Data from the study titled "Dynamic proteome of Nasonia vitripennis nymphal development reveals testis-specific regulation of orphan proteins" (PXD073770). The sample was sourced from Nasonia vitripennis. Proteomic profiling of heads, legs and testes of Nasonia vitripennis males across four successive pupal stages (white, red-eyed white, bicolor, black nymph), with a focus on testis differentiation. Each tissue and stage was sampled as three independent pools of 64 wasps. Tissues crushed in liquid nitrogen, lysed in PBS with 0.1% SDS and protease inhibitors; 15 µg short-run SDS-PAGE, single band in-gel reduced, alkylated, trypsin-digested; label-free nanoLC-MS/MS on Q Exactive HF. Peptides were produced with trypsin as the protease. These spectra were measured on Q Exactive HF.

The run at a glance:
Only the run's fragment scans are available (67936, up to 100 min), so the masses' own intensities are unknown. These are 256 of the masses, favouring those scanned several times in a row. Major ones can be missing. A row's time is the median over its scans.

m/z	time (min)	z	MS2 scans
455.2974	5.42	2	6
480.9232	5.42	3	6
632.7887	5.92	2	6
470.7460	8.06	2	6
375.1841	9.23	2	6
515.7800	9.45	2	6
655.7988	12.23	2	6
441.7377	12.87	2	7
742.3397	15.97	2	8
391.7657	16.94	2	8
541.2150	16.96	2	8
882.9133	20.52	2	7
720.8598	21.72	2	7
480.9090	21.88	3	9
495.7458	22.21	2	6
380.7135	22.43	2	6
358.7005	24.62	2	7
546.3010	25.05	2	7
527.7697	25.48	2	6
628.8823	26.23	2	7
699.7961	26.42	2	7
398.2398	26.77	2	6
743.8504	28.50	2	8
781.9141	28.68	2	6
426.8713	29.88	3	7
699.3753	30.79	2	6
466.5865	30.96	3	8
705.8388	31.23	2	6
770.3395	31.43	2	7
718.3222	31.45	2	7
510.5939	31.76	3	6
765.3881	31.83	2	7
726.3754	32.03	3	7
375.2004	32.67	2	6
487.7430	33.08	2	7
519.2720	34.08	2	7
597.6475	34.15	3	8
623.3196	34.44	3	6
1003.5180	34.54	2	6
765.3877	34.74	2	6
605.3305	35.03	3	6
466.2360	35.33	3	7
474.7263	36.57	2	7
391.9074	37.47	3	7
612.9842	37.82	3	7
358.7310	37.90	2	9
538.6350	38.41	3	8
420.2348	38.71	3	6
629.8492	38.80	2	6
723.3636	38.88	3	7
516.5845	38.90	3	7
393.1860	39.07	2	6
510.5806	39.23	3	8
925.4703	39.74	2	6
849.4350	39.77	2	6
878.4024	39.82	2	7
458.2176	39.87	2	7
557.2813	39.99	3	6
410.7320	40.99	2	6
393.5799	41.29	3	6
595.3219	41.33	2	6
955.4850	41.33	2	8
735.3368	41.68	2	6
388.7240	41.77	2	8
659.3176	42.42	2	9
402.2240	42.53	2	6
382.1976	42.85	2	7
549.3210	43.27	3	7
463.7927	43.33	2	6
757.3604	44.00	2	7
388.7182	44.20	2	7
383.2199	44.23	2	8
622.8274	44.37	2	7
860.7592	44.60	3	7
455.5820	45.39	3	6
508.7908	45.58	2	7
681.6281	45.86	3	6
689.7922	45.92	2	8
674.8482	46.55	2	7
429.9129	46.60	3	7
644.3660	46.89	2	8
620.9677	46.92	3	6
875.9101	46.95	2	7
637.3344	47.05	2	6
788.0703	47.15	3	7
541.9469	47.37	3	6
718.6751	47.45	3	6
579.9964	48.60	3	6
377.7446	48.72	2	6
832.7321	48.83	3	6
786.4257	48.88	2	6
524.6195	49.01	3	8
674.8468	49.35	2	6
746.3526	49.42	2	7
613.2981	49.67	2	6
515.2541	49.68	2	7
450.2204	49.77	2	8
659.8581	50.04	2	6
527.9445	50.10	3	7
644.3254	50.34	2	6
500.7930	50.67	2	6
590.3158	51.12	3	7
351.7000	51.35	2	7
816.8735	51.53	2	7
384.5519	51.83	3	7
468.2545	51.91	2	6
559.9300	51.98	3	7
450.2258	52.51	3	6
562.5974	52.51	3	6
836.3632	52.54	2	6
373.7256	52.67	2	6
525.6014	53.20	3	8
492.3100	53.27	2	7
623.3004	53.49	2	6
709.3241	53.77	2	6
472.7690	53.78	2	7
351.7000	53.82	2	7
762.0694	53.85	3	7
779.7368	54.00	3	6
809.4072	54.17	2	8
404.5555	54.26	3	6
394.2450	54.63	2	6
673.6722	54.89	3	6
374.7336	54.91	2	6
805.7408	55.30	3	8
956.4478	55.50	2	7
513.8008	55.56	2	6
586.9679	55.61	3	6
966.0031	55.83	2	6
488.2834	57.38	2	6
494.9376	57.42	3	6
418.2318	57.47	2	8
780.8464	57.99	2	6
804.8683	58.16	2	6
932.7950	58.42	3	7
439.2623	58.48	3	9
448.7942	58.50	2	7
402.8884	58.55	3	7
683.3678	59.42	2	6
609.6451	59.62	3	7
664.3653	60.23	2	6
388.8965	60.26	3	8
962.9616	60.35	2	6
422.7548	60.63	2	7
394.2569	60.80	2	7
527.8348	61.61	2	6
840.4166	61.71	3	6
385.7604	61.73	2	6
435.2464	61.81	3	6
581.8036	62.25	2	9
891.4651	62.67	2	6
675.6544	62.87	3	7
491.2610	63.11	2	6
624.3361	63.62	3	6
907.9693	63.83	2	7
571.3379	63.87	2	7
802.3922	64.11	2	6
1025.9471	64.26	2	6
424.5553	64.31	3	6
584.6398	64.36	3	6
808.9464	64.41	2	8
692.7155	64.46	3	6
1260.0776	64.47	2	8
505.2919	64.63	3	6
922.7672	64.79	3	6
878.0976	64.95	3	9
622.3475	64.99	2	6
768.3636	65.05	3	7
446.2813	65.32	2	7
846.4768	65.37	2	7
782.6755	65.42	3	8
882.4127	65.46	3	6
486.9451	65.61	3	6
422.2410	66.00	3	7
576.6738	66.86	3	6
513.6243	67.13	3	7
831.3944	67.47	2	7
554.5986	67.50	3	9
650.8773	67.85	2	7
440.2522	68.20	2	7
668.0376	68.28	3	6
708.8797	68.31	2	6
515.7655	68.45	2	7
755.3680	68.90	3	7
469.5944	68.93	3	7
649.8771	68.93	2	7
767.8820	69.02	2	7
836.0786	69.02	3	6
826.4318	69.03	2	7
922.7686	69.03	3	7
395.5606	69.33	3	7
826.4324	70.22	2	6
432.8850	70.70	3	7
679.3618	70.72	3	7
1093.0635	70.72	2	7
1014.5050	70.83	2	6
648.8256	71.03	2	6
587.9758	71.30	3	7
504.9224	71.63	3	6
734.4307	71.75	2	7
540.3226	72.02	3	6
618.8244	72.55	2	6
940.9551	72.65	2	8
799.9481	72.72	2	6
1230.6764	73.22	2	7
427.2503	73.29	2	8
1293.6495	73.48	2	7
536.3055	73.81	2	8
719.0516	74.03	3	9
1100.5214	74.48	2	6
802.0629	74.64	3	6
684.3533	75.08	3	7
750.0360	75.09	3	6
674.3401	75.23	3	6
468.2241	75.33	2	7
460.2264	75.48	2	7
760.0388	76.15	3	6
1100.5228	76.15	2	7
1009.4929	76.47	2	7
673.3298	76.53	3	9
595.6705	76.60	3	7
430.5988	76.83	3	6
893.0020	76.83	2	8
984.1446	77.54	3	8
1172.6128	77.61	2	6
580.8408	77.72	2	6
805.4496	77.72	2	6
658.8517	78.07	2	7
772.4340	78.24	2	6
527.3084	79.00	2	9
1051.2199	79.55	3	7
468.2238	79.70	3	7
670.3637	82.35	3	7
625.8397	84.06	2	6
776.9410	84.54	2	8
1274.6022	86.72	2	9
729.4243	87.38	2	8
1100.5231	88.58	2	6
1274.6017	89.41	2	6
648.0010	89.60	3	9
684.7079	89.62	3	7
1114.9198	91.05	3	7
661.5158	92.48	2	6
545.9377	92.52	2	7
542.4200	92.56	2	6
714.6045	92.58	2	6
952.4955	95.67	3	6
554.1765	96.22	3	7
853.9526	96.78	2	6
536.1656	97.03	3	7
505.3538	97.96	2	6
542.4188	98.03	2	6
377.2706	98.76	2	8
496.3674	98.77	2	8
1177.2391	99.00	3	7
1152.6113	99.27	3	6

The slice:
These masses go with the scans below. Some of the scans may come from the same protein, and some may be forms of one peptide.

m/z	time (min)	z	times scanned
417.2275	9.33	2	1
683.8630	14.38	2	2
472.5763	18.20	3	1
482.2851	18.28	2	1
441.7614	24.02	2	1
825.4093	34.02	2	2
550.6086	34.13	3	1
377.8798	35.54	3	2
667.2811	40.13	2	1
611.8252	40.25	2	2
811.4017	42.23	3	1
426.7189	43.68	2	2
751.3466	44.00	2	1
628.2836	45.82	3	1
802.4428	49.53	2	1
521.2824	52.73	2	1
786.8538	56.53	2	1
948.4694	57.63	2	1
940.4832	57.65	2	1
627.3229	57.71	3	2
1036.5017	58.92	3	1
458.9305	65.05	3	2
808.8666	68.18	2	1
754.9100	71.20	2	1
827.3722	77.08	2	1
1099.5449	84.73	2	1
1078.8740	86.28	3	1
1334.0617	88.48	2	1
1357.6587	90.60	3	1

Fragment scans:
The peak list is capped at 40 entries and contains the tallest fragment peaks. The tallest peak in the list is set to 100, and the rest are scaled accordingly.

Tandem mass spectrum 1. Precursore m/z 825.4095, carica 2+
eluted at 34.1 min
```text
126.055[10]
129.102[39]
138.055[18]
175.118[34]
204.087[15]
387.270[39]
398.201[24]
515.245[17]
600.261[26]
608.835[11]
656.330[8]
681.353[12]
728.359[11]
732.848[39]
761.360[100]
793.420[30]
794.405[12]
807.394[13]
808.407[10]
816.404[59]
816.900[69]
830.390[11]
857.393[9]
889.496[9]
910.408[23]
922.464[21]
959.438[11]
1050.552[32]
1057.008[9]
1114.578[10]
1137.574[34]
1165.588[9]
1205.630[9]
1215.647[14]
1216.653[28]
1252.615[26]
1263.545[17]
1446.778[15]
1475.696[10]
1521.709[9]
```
Peak annotations:
175.12: y1 +R
387.27: y3 +LV
793.42: y7
922.46: y8 +E
1050.55: y9 +K
1165.59: y10 +D
1252.62: y11 +S
732.85: y13^2 +PD
1521.71: y14 +G
761.36: y14^2
398.20: b4
600.26: b6 +SD
728.36: b7 +K
857.39: b8 +E
1263.55: b12
1475.70: b14 +LV
816.40: precursor-H2O^2
816.90: precursor-NH3^2
Top candidate: KGPDSDKEGFSDLVR
Reliability: 99%

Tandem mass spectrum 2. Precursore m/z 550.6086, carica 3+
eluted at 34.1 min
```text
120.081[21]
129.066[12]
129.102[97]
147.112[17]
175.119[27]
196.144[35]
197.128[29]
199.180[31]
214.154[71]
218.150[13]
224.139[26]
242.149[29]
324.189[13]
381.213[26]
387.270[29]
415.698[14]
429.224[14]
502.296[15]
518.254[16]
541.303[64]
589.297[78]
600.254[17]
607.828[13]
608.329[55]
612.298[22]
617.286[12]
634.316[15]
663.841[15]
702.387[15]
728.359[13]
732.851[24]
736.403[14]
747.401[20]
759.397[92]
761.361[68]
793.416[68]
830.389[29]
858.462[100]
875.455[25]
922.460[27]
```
Same neutral mass as scan 1, in a different charge state and at about the same time. Shared peaks include that scan's b7, y1, y3, y7, y8, y13^2 and y14^2.
Peak annotations:
175.12: y1 +R
387.27: y3 +LV
502.30: y4 +D
736.40: y6 +FS
793.42: y7 +G
922.46: y8 +E
732.85: y13^2
761.36: y14^2 +G
728.36: b7
120.08: immonium F
Top candidate: KGPDSDKEGFSDLVR
Reliability: 99%

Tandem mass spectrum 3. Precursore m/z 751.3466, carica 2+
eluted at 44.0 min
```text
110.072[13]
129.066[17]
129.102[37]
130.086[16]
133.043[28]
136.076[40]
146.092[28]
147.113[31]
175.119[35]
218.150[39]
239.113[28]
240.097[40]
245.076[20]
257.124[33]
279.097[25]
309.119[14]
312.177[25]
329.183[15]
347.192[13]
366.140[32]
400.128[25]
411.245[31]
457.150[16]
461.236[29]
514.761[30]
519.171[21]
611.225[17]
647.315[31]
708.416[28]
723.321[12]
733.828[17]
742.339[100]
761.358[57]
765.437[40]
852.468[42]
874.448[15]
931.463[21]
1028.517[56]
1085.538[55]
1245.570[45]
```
Peak annotations:
147.11: y1 +K
218.15: y2 +A
347.19: y3 +E
461.24: y4 +N
647.32: y5 +W
761.36: y6 +N
874.45: y7 +L
931.46: y8 +G
1028.52: y9 +P
514.76: y9^2
1085.54: y10 +G
1245.57: y11 +C(+57.02)
257.12: b2 +QQ
129.10: y1-H2O
130.09: y1-NH3
329.18: y3-H2O
239.11: b2-H2O
240.10: b2-NH3
400.13: b3-NH3
457.15: b4-NH3
611.23: b6-NH3
723.32: b7-H2O
742.34: precursor-H2O^2
133.04: immonium C(cam)
Top candidate: QQC(+57.02)GPGLNWNEAK
Reliability: 99%

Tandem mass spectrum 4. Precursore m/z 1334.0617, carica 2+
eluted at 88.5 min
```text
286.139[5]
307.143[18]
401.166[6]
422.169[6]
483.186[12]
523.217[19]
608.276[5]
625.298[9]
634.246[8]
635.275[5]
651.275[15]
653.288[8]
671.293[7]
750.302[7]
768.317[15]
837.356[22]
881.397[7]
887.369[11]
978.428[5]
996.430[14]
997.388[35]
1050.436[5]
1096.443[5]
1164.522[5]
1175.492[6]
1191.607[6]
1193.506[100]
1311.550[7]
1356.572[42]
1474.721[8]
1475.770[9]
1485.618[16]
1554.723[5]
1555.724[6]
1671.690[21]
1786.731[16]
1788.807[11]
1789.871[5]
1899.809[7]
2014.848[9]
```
Peak annotations:
307.14: y2 +C(+57.02)K
422.17: y3 +D
523.22: y4 +T
651.28: y5 +Q
837.36: y6 +W
997.39: y7 +C(+57.02)
1096.44: y8 +V
1193.51: y9 +P
1356.57: y10 +Y
1485.62: y11 +E
1671.69: y12 +W
1786.73: y13 +D
1899.81: y14 +L
2014.85: y15 +D
483.19: b4
653.29: b6 +GL
768.32: b7 +D
881.40: b8 +L
996.43: b9 +D
1311.55: b11 +WE
634.25: y5-NH3
1175.49: y9-H2O
635.28: b6-H2O
750.30: b7-H2O
978.43: b9-H2O
625.30: a6
286.14: int DGL
401.17: int DGLD
671.29: int PVC(+57.02)WQ
Top candidate: YGFDGLDLDWEYPVC(+57.02)WQTDC(+57.02)K
Reliability: 99%

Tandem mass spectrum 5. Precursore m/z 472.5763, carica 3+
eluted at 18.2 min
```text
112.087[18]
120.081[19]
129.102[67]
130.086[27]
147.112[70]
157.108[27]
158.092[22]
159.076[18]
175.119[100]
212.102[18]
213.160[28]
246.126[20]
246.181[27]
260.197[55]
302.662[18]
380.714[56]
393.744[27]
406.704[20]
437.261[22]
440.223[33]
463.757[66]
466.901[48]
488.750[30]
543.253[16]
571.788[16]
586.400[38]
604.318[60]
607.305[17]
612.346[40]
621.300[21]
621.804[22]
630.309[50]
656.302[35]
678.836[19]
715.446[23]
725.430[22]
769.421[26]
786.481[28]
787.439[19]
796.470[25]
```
Peak annotations:
175.12: y1 +R
604.32: y5
302.66: y5^2
380.71: y6^2 +R
488.75: y8^2 +TD
630.31: y11^2 +GPE
440.22: b4
656.30: b6 +TD
406.70: b7^2 +R
621.30: b11^2
157.11: y1-H2O
158.09: y1-NH3
621.80: y11-NH3^2
212.10: b4-NH3^2
466.90: precursor-NH3^3
112.09: immonium R-NH3
120.08: immonium F
Top candidate: RGPETDRPNFAR
Reliability: 90%

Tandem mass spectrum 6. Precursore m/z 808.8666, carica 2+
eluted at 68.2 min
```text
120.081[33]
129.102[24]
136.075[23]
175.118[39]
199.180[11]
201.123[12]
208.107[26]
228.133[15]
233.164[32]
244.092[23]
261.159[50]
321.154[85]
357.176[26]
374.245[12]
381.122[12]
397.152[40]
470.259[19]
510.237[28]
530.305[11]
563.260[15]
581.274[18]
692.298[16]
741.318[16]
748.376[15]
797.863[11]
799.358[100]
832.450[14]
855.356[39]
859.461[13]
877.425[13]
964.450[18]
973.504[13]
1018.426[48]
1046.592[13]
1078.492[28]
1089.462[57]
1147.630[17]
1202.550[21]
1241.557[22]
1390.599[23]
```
Peak annotations:
175.12: y1 +R
563.26: y4 +IC(+57.02)D
692.30: y5 +E
855.36: y6 +Y
1018.43: y7 +Y
1089.46: y8 +A
1202.55: y9 +L
1390.60: y11 +GM
208.11: b2-H2O
397.15: b4-NH3
510.24: b5-NH3
581.27: b6-NH3
799.36: precursor-H2O^2
136.08: immonium Y
Top candidate: QPGMLAYYEIC(+57.02)DR isolated at M+1
Reliability: 99%

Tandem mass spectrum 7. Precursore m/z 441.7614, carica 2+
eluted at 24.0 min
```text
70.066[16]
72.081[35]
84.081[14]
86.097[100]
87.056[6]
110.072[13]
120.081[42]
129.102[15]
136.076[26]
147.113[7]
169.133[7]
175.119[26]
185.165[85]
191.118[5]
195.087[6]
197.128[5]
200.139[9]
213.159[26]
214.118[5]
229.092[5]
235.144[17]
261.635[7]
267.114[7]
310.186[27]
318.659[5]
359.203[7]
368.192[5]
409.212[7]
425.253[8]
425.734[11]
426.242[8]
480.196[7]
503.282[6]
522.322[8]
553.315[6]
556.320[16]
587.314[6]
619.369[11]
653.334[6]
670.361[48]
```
Peak annotations:
175.12: y1 +R
556.32: y5
670.36: y6 +N
213.16: b2 +LV
425.25: y4-NH3
653.33: y6-NH3
185.17: a2
169.13: int PV-CO
197.13: int PV
214.12: int VN
229.09: int NN
70.07: immonium P
72.08: immonium V
86.10: immonium L/I
87.06: immonium N
Top candidate: LVNNPVAR
Reliability: 90%

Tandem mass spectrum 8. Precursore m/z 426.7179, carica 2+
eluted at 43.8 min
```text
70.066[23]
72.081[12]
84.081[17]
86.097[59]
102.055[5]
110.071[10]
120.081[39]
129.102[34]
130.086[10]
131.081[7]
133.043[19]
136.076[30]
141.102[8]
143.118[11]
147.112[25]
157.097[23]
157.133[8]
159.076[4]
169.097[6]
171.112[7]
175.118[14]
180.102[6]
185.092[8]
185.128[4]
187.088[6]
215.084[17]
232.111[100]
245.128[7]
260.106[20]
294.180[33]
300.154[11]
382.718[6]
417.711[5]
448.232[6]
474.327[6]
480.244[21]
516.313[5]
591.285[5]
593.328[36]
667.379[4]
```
Peak annotations:
147.11: y1 +K
294.18: y2 +F
480.24: y4 +GE
593.33: y5 +L
260.11: b2 +C(+57.02)V
129.10: y1-H2O
130.09: y1-NH3
133.04: a1
232.11: a2
417.71: precursor-H2O^2
143.12: int LG-CO
171.11: int LG
300.15: int LGE
72.08: immonium V
84.08: immonium K-NH3
86.10: immonium L/I
102.06: immonium E
120.08: immonium F
Top candidate: C(+57.02)VLGEFK
Reliability: 99%

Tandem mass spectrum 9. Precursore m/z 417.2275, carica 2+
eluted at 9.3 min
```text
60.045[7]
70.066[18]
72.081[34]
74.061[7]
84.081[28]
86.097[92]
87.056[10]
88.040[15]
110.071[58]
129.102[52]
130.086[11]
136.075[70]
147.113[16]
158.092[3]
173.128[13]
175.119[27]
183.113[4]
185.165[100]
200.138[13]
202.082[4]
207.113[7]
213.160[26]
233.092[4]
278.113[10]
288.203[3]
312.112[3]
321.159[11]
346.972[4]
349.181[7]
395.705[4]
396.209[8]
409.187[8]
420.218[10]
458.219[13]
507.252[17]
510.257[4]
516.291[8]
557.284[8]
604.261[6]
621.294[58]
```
Peak annotations:
175.12: y1 +R
349.18: y3 +SS
420.22: y4 +A
507.25: y5 +S
621.29: y6 +N
213.16: b2 +LV
158.09: y1-NH3
185.17: a2
202.08: int NS
60.05: immonium S
72.08: immonium V
86.10: immonium L/I
87.06: immonium N
Top candidate: LVNSASSR
Reliability: 99%

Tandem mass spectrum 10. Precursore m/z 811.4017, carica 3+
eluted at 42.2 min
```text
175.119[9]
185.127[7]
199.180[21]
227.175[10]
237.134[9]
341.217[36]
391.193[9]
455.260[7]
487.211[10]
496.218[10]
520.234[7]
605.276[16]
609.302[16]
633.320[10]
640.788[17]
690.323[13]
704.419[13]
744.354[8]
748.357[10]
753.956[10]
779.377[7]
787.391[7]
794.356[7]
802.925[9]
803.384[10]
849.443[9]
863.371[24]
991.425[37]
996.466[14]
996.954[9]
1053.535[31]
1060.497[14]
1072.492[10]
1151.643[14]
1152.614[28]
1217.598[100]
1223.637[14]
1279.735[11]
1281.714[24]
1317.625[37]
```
Peak annotations:
849.44: y8
1053.54: y10 +GF
1152.61: y11 +V
1223.64: y12 +A
996.47: y19^2
1060.50: y20^2 +K
185.13: b2 +LA
1072.49: b10
605.28: b11^2 +H
640.79: b12^2 +A
690.32: b13^2 +V
487.21: int QKDD
Top candidate: LAQKDDGESQHAVGFGINGPYTK
Reliability: 90%
Probably mixed in: DVKKDLLQQVNPPK/2 at m/z 811.47, with y3 341.22, y4 455.26, y10 1151.64, y11 1279.74, b11 1281.71

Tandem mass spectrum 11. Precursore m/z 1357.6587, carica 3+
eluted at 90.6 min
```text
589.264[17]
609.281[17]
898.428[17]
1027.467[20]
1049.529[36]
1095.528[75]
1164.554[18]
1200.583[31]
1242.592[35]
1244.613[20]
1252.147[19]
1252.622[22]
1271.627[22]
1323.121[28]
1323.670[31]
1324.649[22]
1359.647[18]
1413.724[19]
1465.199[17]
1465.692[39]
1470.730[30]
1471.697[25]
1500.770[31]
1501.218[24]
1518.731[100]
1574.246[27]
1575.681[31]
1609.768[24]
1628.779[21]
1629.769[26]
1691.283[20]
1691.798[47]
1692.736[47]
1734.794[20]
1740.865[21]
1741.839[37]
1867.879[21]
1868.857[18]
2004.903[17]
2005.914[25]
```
Peak annotations:
1049.53: y8
1164.55: y9 +D
1518.73: y12 +PWA
2004.90: y16
1323.12: y22^2
1465.20: y25^2 +GLN
1574.25: y27^2 +FA
1609.77: y28^2 +A
1691.28: y29^2 +Y
589.26: b5
1324.65: b24^2
1734.79: b16-NH3
1465.69: y25^2 M+1
1691.80: y29^2 M+1
2005.91: y16 M+1
Top candidate: LC(+57.02)TDVVYAFAGLNPETLTVHSFDPWADIENNLYQR isolated at M+2
Reliability: 85%

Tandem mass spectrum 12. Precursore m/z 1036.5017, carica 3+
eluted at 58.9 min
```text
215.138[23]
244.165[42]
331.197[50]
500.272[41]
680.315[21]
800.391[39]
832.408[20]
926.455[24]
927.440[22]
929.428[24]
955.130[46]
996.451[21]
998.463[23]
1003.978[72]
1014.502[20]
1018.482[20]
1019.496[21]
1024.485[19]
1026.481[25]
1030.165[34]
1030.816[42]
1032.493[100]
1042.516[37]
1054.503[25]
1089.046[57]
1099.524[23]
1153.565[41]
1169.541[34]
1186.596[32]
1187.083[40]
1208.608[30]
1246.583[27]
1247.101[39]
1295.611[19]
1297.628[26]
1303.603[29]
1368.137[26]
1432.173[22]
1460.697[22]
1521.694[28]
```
Peak annotations:
244.17: y2 +PK
331.20: y3 +S
680.32: y6 +SFD
926.46: y8 +FV
1054.50: y9 +Q
1169.54: y10 +D
1297.63: y11 +K
1460.70: y12 +Y
1003.98: y18^2
1032.49: y19^2 +G
1089.05: y20^2 +L
1153.57: y21^2 +E
1246.58: y22^2 +W
1303.60: y23^2 +N
1368.14: y24^2 +E
1432.17: y25^2 +K
500.27: b4
800.39: b6 +NW
929.43: b7 +E
1042.52: b8 +L
1099.52: b9 +G
1026.48: b18^2
1024.49: b8-H2O
215.14: a2
1030.17: precursor-NH3^3
Top candidate: IEKENWELGPGPSAHYKDQFVSFDSPK isolated at M+2
Reliability: 99%

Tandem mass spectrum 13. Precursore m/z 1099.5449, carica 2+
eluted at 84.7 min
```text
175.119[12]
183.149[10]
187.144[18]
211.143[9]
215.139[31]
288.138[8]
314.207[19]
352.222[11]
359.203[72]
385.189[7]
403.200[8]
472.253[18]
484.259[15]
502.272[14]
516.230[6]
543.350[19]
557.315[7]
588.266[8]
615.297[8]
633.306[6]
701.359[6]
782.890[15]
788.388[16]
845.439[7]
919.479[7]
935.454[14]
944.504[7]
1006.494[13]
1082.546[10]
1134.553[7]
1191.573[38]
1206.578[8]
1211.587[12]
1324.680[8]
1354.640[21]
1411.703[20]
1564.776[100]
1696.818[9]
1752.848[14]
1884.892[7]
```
Peak annotations:
175.12: y1 +R
359.20: y3 +PS
588.27: y5 +ND
701.36: y6 +L
788.39: y7 +S
935.45: y8 +F
1134.55: y10 +QA
1354.64: y12 +YG
1564.78: y14 +PL
782.89: y14^2
1752.85: y16 +GM
215.14: b2 +TL
314.21: b3 +V
502.27: b5 +MG
633.31: b6 +M
1006.49: b9 +PLY
1191.57: b11 +GQ
484.26: b5-H2O
615.30: b6-H2O
187.14: a2
183.15: int PL-CO
211.14: int PL
288.14: int VMG
Top candidate: TLVMGMPLYGQAFSLNDPSR isolated at M+1
Reliability: 99%

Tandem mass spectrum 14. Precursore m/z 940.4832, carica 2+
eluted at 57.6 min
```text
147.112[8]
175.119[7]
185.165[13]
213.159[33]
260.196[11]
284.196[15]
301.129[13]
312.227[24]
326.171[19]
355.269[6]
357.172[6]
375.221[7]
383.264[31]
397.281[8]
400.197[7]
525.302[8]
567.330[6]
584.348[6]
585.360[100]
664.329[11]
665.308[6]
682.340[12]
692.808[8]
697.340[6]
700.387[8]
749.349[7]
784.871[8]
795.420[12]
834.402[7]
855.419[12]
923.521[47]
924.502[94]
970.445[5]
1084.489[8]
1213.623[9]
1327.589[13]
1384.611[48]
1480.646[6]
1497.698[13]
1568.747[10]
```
Peak annotations:
147.11: y1 +K
525.30: y4 +KYS
855.42: y8
970.45: y9 +D
1084.49: y10 +N
1327.59: y12 +GW
1384.61: y13 +G
692.81: y13^2
1497.70: y14 +I
749.35: y14^2
784.87: y15^2 +A
834.40: y16^2 +V
213.16: b2 +VL
312.23: b3 +V
383.26: b4 +A
185.17: a2
355.27: a4
284.20: int LVA
301.13: int GGW
397.28: int LVAI
Top candidate: VLVAIGGWNDSAGDKYSK
Reliability: 99%

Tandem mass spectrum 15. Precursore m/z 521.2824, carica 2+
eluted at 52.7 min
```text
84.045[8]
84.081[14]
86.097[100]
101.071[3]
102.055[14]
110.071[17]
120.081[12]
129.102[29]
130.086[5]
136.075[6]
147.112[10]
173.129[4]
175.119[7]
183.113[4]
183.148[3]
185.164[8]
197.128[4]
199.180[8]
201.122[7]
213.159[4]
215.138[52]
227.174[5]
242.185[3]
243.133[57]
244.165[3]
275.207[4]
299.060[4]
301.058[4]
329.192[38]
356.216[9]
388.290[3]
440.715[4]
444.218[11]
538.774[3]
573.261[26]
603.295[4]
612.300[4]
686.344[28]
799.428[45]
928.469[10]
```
Peak annotations:
175.12: y1 +R
329.19: y3 +GP
444.22: y4 +D
573.26: y5 +E
686.34: y6 +L
799.43: y7 +L
928.47: y8 +E
243.13: b2 +LE
356.22: b3 +L
215.14: a2
199.18: int LL-CO
227.17: int LL
84.05: immonium E-H2O
86.10: immonium L/I
102.06: immonium E
Top candidate: LELLEDGPR
Reliability: 99%

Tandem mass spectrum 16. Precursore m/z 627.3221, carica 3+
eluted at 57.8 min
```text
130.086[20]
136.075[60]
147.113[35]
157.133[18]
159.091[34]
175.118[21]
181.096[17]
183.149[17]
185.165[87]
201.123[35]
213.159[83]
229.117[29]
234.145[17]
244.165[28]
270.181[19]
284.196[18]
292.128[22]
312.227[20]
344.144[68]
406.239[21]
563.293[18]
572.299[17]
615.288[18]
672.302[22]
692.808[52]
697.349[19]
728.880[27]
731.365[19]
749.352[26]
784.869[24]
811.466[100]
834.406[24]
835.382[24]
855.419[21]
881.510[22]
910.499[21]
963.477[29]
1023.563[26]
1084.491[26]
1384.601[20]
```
Same neutral mass as scan 14, in a different charge state and at about the same time. The peaks in common include that scan's y1, y8, y10, y13, y13^2, y14^2, y15^2 and y16^2.
Peak annotations:
147.11: y1 +K
234.15: y2 +S
697.35: y6
855.42: y8 +SA
1084.49: y10 +ND
1384.60: y13 +GGW
692.81: y13^2
749.35: y14^2 +I
784.87: y15^2 +A
834.41: y16^2 +V
213.16: b2 +VL
312.23: b3 +V
130.09: y1-NH3
185.17: a2
284.20: int LVA
136.08: immonium Y
159.09: immonium W
Top candidate: VLVAIGGWNDSAGDKYSK
Reliability: 99%

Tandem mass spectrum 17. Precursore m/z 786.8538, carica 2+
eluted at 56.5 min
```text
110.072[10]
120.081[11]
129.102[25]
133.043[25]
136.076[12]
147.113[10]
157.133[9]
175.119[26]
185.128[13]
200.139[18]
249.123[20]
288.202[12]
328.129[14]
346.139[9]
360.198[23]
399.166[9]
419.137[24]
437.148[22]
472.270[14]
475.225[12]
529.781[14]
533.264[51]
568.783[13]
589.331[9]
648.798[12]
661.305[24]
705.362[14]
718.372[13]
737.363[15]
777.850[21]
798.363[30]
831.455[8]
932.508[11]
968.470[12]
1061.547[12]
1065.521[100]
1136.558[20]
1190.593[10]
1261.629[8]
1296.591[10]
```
Peak annotations:
175.12: y1 +R
360.20: y3 +AN
475.23: y4 +D
661.31: y5 +W
798.36: y6 +H
968.47: y8 +GL
1065.52: y9 +P
533.26: y9^2
1136.56: y10 +A
568.78: y10^2
1296.59: y11 +C(+57.02)
648.80: y11^2
437.15: b3 +EFC(+57.02)
419.14: b3-H2O
249.12: a2
777.85: precursor-H2O^2
110.07: immonium H
120.08: immonium F
133.04: immonium C(cam)
Top candidate: EFC(+57.02)APGLHWDANR
Reliability: 99%

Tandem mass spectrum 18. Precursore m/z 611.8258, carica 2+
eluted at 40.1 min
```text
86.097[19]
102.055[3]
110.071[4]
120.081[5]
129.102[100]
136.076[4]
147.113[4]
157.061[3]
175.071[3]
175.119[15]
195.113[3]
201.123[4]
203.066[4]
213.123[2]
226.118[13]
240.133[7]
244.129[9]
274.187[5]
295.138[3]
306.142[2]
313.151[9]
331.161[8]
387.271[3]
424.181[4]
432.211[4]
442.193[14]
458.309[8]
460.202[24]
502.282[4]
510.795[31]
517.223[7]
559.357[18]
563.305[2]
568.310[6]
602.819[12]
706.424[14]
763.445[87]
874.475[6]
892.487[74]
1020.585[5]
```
Peak annotations:
175.12: y1 +R
274.19: y2 +V
387.27: y3 +L
458.31: y4 +A
559.36: y5 +T
706.42: y6 +F
763.45: y7 +G
892.49: y8 +E
1020.59: y9 +K
510.80: y9^2
568.31: y10^2 +D
203.07: b2 +SD
331.16: b3 +K
460.20: b4 +E
517.22: b5 +G
874.48: y8-H2O
502.28: y9-NH3^2
313.15: b3-H2O
442.19: b4-H2O
175.07: a2
432.21: a4
602.82: precursor-H2O^2
244.13: int DK
306.14: int GFT
86.10: immonium L/I
102.06: immonium E
120.08: immonium F
Top candidate: SDKEGFTALVR
Reliability: 99%

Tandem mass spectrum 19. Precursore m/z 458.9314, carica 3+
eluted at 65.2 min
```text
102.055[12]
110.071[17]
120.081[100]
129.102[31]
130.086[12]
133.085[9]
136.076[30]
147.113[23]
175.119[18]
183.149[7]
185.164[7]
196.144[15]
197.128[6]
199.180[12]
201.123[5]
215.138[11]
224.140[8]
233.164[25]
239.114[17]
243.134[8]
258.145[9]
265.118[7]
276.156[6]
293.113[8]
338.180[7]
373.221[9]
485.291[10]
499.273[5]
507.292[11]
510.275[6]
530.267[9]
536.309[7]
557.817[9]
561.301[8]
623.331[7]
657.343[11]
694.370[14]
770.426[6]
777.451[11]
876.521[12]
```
Peak annotations:
147.11: y1 +K
276.16: y2 +E
536.31: y4 +FI
777.45: y6 +IQ
876.52: y7 +V
507.29: y8^2 +H
557.82: y9^2 +T
499.27: b4
129.10: y1-H2O
130.09: y1-NH3
258.15: y2-H2O
233.16: a2
197.13: int IT-H2O
215.14: int IT
239.11: int TH
243.13: int IE
102.06: immonium E
110.07: immonium H
120.08: immonium F
Top candidate: FITHVIQFIEK
Reliability: 99%

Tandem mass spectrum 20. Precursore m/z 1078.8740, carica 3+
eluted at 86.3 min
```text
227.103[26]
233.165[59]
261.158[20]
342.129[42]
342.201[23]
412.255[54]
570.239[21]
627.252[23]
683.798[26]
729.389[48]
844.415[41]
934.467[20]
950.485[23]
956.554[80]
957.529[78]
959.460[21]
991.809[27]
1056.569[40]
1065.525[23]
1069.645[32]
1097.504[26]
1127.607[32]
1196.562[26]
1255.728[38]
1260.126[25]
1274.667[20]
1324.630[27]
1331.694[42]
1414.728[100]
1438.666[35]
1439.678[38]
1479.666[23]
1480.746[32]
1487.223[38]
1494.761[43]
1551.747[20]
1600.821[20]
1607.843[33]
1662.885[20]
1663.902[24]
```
Peak annotations:
729.39: y7
844.42: y8 +D
1056.57: y10 +VL
1127.61: y11 +A
1274.67: y12 +F
1331.69: y13 +G
1494.76: y14 +Y
1607.84: y15 +I
1260.13: y23^2
959.46: y26^3 +EDI
1487.22: y27^2 +P
991.81: y27^3
261.16: b2 +FL
233.17: a2
342.13: int PED
570.24: int PEDID
Top candidate: FLPEDIDADLC(+57.02)SHIIYGFAVLDGSSHTIK isolated at M+1
Reliability: 90%

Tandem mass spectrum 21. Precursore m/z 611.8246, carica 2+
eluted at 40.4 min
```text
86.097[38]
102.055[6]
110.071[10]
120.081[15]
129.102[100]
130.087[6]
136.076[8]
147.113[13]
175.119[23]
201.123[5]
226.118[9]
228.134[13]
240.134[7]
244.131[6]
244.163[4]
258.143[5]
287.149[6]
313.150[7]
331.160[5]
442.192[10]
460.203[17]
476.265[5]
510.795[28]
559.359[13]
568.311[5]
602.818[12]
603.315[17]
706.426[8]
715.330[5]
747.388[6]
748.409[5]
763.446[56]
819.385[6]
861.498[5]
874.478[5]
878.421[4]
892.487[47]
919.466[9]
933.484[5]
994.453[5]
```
The same precursor as scan 18 and at about the same time. The peaks in common include that scan's b4, y1, y5, y6, y7, y8, y9^2 and y10^2.
Peak annotations:
175.12: y1 +R
559.36: y5
706.43: y6 +F
763.45: y7 +G
892.49: y8 +E
510.80: y9^2 +K
568.31: y10^2 +D
331.16: b3 +SDK
460.20: b4 +E
874.48: y8-H2O
313.15: b3-H2O
442.19: b4-H2O
602.82: precursor-H2O^2
603.32: precursor-NH3^2
240.13: int KE-H2O
244.13: int DK
258.14: int KE
86.10: immonium L/I
102.06: immonium E
120.08: immonium F
Top candidate: SDKEGFTALVR
Reliability: 99%

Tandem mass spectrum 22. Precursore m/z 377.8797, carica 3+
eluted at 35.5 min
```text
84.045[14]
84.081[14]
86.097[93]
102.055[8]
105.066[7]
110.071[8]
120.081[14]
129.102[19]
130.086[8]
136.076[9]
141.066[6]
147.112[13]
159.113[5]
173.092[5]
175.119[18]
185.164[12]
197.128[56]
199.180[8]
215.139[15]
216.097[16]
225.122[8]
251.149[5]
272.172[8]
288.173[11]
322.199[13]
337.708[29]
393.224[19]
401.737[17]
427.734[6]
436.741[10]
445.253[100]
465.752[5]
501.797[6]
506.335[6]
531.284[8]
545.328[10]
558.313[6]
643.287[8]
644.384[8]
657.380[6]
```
Peak annotations:
175.12: y1 +R
272.17: y2 +P
288.17: y4^2 +FR
337.71: y5^2 +V
401.74: y6^2 +Q
445.25: y7^2 +S
501.80: y8^2 +L
558.31: y4-NH3
657.38: y5-NH3
393.22: y6-NH3^2
436.74: y7-NH3^2
225.12: b2-H2O
102.06: a1
215.14: a2
216.10: int SQ
84.05: immonium E-H2O
86.10: immonium L/I
120.08: immonium F
Top candidate: ELSQVFRPR
Reliability: 99%

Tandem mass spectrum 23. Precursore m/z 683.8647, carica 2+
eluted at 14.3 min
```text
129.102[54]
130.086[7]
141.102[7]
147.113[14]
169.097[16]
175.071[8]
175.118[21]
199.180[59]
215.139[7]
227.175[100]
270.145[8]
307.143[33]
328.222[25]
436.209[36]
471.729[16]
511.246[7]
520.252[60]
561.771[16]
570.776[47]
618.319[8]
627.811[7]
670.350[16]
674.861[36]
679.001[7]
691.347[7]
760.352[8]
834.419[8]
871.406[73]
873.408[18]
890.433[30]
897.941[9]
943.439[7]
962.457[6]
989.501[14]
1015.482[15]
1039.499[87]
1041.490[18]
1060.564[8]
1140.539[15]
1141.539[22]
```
Peak annotations:
147.11: y1 +K
307.14: y2 +C(+57.02)
871.41: y7
436.21: y7^2
471.73: y8^2 +A
1039.50: y9 +P
520.25: y9^2
1140.54: y10 +T
570.78: y10^2
227.18: b2 +LL
328.22: b3 +T
129.10: y1-H2O
130.09: y1-NH3
511.25: y9-H2O^2
561.77: y10-H2O^2
618.32: y11-H2O^2
199.18: a2
674.86: precursor-H2O^2
141.10: int PA-CO
169.10: int PA
215.14: int LT
270.15: int TPA
Top candidate: LLTPAPSHKDC(+57.02)K
Reliability: 90%

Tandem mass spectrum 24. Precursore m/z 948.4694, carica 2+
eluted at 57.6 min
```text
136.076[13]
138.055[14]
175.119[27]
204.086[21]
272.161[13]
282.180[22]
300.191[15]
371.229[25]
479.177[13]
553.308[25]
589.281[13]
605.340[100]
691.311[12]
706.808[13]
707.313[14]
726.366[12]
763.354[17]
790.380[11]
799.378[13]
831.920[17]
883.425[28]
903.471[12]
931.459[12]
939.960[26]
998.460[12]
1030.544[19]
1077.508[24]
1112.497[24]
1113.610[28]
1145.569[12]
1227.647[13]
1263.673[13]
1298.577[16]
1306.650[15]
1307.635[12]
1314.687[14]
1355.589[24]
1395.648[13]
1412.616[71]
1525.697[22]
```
Peak annotations:
175.12: y1 +R
553.31: y4 +KYS
883.43: y8
998.46: y9 +D
1112.50: y10 +N
1298.58: y11 +W
1355.59: y12 +G
1412.62: y13 +G
706.81: y13^2
1525.70: y14 +L
763.35: y14^2
300.19: b3 +VSL
371.23: b4 +A
282.18: b3-H2O
939.96: precursor-NH3^2
272.16: int SLA
136.08: immonium Y
707.31: y13^2 M+1
Top candidate: VSLALGGWNDSAGDKYSR
Reliability: 99%
Probably mixed in: FSPNHSNPIIVSAGWDR/2 at m/z 948.97, with y6 691.31, y7 790.38, y8 903.47, y10 1113.61, y11 1227.65

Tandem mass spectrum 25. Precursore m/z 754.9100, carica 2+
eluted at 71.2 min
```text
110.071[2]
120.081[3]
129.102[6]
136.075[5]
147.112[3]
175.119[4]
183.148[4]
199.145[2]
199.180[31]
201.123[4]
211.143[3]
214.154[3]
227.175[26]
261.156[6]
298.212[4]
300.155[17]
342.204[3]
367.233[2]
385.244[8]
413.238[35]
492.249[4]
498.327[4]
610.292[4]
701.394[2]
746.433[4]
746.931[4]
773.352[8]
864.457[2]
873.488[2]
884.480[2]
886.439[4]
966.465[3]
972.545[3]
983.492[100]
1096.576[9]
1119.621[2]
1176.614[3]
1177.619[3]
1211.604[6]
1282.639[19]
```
Peak annotations:
175.12: y1 +R
610.29: y5
773.35: y6 +Y
886.44: y7 +I
983.49: y8 +P
492.25: y8^2
1096.58: y9 +I
1211.60: y10 +D
1282.64: y11 +A
227.18: b2 +II
298.21: b3 +A
413.24: b4 +D
966.47: y8-NH3
199.18: a2
385.24: a4
183.15: int IP-CO
211.14: int IP
300.16: int IAD
136.08: immonium Y
Top candidate: IIADIPIYGQSYR
Reliability: 99%

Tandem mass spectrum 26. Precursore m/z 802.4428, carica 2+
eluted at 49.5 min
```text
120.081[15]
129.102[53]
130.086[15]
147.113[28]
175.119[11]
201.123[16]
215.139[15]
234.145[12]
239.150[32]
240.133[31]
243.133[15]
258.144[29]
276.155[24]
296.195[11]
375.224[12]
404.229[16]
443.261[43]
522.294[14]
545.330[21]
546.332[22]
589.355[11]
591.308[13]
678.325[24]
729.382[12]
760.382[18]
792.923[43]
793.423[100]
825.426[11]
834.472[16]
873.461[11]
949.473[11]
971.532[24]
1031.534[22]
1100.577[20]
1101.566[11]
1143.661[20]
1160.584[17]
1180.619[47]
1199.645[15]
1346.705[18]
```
Peak annotations:
147.11: y1 +K
276.16: y2 +E
375.22: y3 +V
522.29: y4 +F
834.47: y7 +ALQ
971.53: y8 +H
1100.58: y9 +E
1199.65: y10 +V
1346.71: y11 +F
404.23: b3 +QKF
129.10: y1-H2O
130.09: y1-NH3
258.14: y2-H2O
239.15: b2-H2O
240.13: b2-NH3
792.92: precursor-H2O^2
793.42: precursor-NH3^2
120.08: immonium F
Top candidate: QKFVEHALQFVEK isolated at M+1
Reliability: 99%

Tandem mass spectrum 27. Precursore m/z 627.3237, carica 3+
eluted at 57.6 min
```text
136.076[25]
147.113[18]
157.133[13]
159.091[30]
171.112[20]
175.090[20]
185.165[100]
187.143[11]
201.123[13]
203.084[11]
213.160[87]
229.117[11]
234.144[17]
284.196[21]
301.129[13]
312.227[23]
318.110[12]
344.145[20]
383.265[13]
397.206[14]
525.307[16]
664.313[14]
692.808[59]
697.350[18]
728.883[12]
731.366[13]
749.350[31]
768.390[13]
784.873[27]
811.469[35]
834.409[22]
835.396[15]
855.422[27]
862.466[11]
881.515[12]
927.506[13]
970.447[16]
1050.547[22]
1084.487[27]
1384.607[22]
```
The same neutral mass as scan 14, in a different charge state and at about the same time. The peaks in common include that scan's y8, y9, y10, y13, y13^2, y14^2, y15^2 and y16^2.
Peak annotations:
147.11: y1 +K
234.14: y2 +S
397.21: y3 +Y
525.31: y4 +K
697.35: y6 +GD
768.39: y7 +A
855.42: y8 +S
970.45: y9 +D
1084.49: y10 +N
1384.61: y13 +GGW
692.81: y13^2
749.35: y14^2 +I
784.87: y15^2 +A
834.41: y16^2 +V
213.16: b2 +VL
312.23: b3 +V
383.27: b4 +A
185.17: a2
171.11: int VA
284.20: int LVA
301.13: int WN
136.08: immonium Y
159.09: immonium W
Top candidate: VLVAIGGWNDSAGDKYSK
Reliability: 99%

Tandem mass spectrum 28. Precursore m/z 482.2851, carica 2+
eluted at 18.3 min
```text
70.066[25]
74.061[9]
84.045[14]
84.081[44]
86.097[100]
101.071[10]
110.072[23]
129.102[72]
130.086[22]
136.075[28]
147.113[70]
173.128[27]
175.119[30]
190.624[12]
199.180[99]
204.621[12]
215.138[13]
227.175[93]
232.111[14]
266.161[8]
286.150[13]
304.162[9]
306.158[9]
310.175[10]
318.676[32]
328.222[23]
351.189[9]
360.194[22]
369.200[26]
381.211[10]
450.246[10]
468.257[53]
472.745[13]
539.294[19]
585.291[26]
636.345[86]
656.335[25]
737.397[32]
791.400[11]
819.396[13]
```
Against scan 23, the neutral mass is about 403.16 Da lighter. Shared peaks include that scan's b2, b3 and y1. Shifted by that mass, divided by the ion's charge: scan 23's y7 to 468.26 (y4 here), y9 to 636.35 (y6 here), y9^2 to 318.68 (y6^2 here), y10 to 737.40 (y7 here), y10^2 to 369.20 (y7^2 here).
Peak annotations:
147.11: y1 +K
468.26: y4 +PSH
539.29: y5 +A
636.35: y6 +P
318.68: y6^2
737.40: y7 +T
369.20: y7^2
227.18: b2 +LL
328.22: b3 +T
129.10: y1-H2O
130.09: y1-NH3
266.16: y2-H2O
450.25: y4-H2O
360.19: y7-H2O^2
199.18: a2
215.14: int LT
70.07: immonium P
74.06: immonium T
84.08: immonium K-NH3
86.10: immonium L/I
110.07: immonium H
Top candidate: LLTPAPSHK
Reliability: 99%

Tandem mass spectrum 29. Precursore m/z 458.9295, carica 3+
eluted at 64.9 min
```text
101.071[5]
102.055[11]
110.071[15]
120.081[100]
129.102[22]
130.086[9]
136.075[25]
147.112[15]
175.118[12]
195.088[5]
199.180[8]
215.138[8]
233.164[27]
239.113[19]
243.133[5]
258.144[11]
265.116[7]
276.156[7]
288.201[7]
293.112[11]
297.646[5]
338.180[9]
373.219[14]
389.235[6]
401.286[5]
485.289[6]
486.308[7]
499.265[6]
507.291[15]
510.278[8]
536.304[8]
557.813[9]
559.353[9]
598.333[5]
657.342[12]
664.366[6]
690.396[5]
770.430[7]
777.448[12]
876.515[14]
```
The same precursor as scan 19 and at about the same time. The peaks in common include that scan's b4, y1, y2, y4, y6, y7, y8^2 and y9^2.
Peak annotations:
147.11: y1 +K
276.16: y2 +E
389.24: y3 +I
536.30: y4 +F
664.37: y5 +Q
777.45: y6 +I
876.52: y7 +V
507.29: y8^2 +H
557.81: y9^2 +T
499.27: b4
598.33: b5 +V
129.10: y1-H2O
130.09: y1-NH3
258.14: y2-H2O
233.16: a2
215.14: int IT
239.11: int TH
243.13: int IE
338.18: int THV
101.07: immonium Q
102.06: immonium E
110.07: immonium H
120.08: immonium F
Top candidate: FITHVIQFIEK
Reliability: 99%

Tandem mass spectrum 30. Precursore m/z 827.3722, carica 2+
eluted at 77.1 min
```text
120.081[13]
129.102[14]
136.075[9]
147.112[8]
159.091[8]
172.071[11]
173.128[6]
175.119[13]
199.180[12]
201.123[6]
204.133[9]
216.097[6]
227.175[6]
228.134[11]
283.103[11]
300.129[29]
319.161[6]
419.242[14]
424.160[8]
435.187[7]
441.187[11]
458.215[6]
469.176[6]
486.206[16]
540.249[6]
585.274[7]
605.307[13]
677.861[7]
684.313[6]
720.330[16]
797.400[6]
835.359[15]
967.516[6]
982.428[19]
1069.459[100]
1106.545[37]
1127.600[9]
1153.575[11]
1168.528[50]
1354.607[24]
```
Peak annotations:
175.12: y1 +R
419.24: y3 +MI
605.31: y5 +AD
720.33: y6 +D
835.36: y7 +D
982.43: y8 +F
1069.46: y9 +S
1168.53: y10 +V
1354.61: y11 +W
172.07: b2 +GN
300.13: b3 +Q
486.21: b4 +W
585.27: b5 +V
283.10: b3-NH3
458.22: a4
120.08: immonium F
159.09: immonium W
Top candidate: GNQWVSFDDADMIR
Reliability: 99%

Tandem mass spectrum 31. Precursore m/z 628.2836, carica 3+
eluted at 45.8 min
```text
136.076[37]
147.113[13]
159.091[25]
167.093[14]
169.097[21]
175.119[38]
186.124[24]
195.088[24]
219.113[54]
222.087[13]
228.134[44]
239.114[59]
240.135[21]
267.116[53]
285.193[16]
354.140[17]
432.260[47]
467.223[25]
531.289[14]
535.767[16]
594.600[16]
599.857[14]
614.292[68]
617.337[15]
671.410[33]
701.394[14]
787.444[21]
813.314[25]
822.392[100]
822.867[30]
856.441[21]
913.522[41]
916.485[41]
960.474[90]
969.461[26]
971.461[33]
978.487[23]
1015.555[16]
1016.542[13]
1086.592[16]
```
Peak annotations:
175.12: y1 +R
467.22: y3 +YE
614.29: y4 +F
971.46: y7 +DNK
535.77: y8^2 +V
822.87: y13^2
594.60: y14^3 +H
239.11: b2 +TH
354.14: b3 +D
813.31: b7
136.08: immonium Y
159.09: immonium W
Top candidate: THDSWADVDNKFYER
Reliability: 99%
Probably mixed in: APAVEAVNLTGGR/2 at m/z 627.84, with b2 169.10, b3 240.14, y6 617.34, y8 787.44, y9 916.49, y10 1015.56, y11 1086.59

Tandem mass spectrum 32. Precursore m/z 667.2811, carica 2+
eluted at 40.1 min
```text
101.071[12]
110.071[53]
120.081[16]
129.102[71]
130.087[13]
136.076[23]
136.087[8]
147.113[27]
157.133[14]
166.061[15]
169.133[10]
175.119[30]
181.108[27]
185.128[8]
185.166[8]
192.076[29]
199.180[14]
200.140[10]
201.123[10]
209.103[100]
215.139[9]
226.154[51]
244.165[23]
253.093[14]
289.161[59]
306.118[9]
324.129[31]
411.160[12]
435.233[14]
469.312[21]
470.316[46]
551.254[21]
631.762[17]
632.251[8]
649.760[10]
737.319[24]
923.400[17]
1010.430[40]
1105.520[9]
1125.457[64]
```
Peak annotations:
175.12: y1 +R
289.16: y2 +N
551.25: y4 +FD
737.32: y6 +AD
923.40: y7 +W
1010.43: y8 +S
1125.46: y9 +D
631.76: y10^2 +H
209.10: b2 +AH
324.13: b3 +D
411.16: b4 +S
306.12: b3-H2O
181.11: a2
253.09: int HD
110.07: immonium H
120.08: immonium F
Top candidate: AHDSWADFDNR
Reliability: 99%

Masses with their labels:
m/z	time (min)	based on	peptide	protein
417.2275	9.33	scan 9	LVNSASSR	Chitinase (A0A7M7QHC3)
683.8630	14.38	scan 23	LLTPAPSHKDC(+57.02)K	Chitinase (A0A7M7QHC3)
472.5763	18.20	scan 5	RGPETDRPNFAR	Chitinase (A0A7M7QHC3)
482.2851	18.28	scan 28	LLTPAPSHK	Chitinase (A0A7M7QHC3)
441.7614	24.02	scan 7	LVNNPVAR	Chitinase (A0A7M7QHC3)
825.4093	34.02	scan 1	KGPDSDKEGFSDLVR	Chitinase (A0A7M7QHC3)
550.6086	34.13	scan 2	KGPDSDKEGFSDLVR	Chitinase (A0A7M7QHC3)
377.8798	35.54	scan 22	ELSQVFRPR	Chitinase (A0A7M7QHC3)
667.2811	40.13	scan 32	AHDSWADFDNR	Chitinase (A0A7M7QHC3)
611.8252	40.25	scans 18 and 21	SDKEGFTALVR	Chitinase (A0A7M7QHC3)
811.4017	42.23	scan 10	LAQKDDGESQHAVGFGINGPYTK	Chitinase (A0A7M7QHC3)
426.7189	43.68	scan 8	C(+57.02)VLGEFK	Chitinase (A0A7M7QHC3)
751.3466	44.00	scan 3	QQC(+57.02)GPGLNWNEAK	Chitinase (A0A7M7QHC3)
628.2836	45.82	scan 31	THDSWADVDNKFYER	Chitinase (A0A7M7QHC3)
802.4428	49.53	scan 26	QKFVEHALQFVEK isolated at M+1	Chitinase (A0A7M7QHC3)
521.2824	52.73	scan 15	LELLEDGPR	Chitinase (A0A7M7QHC3)
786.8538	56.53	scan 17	EFC(+57.02)APGLHWDANR	Chitinase (A0A7M7QHC3)
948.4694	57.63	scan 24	VSLALGGWNDSAGDKYSR	Chitinase (A0A7M7QHC3)
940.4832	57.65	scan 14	VLVAIGGWNDSAGDKYSK	Chitinase (A0A7M7QHC3)
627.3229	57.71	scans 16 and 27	VLVAIGGWNDSAGDKYSK	Chitinase (A0A7M7QHC3)
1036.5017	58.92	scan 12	IEKENWELGPGPSAHYKDQFVSFDSPK isolated at M+2	Chitinase (A0A7M7QHC3)
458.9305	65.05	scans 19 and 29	FITHVIQFIEK	Chitinase (A0A7M7QHC3)
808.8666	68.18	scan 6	QPGMLAYYEIC(+57.02)DR isolated at M+1	Chitinase (A0A7M7QHC3)
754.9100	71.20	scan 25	IIADIPIYGQSYR	Chitinase (A0A7M7QHC3)
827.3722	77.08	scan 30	GNQWVSFDDADMIR	Chitinase (A0A7M7QHC3)
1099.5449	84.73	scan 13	TLVMGMPLYGQAFSLNDPSR isolated at M+1	Chitinase (A0A7M7QHC3)
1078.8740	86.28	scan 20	FLPEDIDADLC(+57.02)SHIIYGFAVLDGSSHTIK isolated at M+1	Chitinase (A0A7M7QHC3)
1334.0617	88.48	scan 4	YGFDGLDLDWEYPVC(+57.02)WQTDC(+57.02)K	Chitinase (A0A7M7QHC3)
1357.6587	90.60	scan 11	LC(+57.02)TDVVYAFAGLNPETLTVHSFDPWADIENNLYQR isolated at M+2	Chitinase (A0A7M7QHC3)

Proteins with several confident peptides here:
- Scans 1, 2, 3, 4, 5, 6, 7, 8, 9, 10, 11, 12, 13, 14, 15, 16, 17, 18, 19, 20, 21, 22, 23, 24, 25, 26, 27, 28, 29, 30, 31 and 32: 27 peptides of Chitinase (A0A7M7QHC3). These scans cover residues 10-32, 206-214, 241-275, 302-309, 344-355, 451-463, 488-527, 576-587, 729-735, 737-749, 838-850, 1030-1040, 1055-1138, 1219-1238, 1292-1305, 1412-1455, 1466-1483, 1494-1504 and 1530-1540 of its 2321 residues.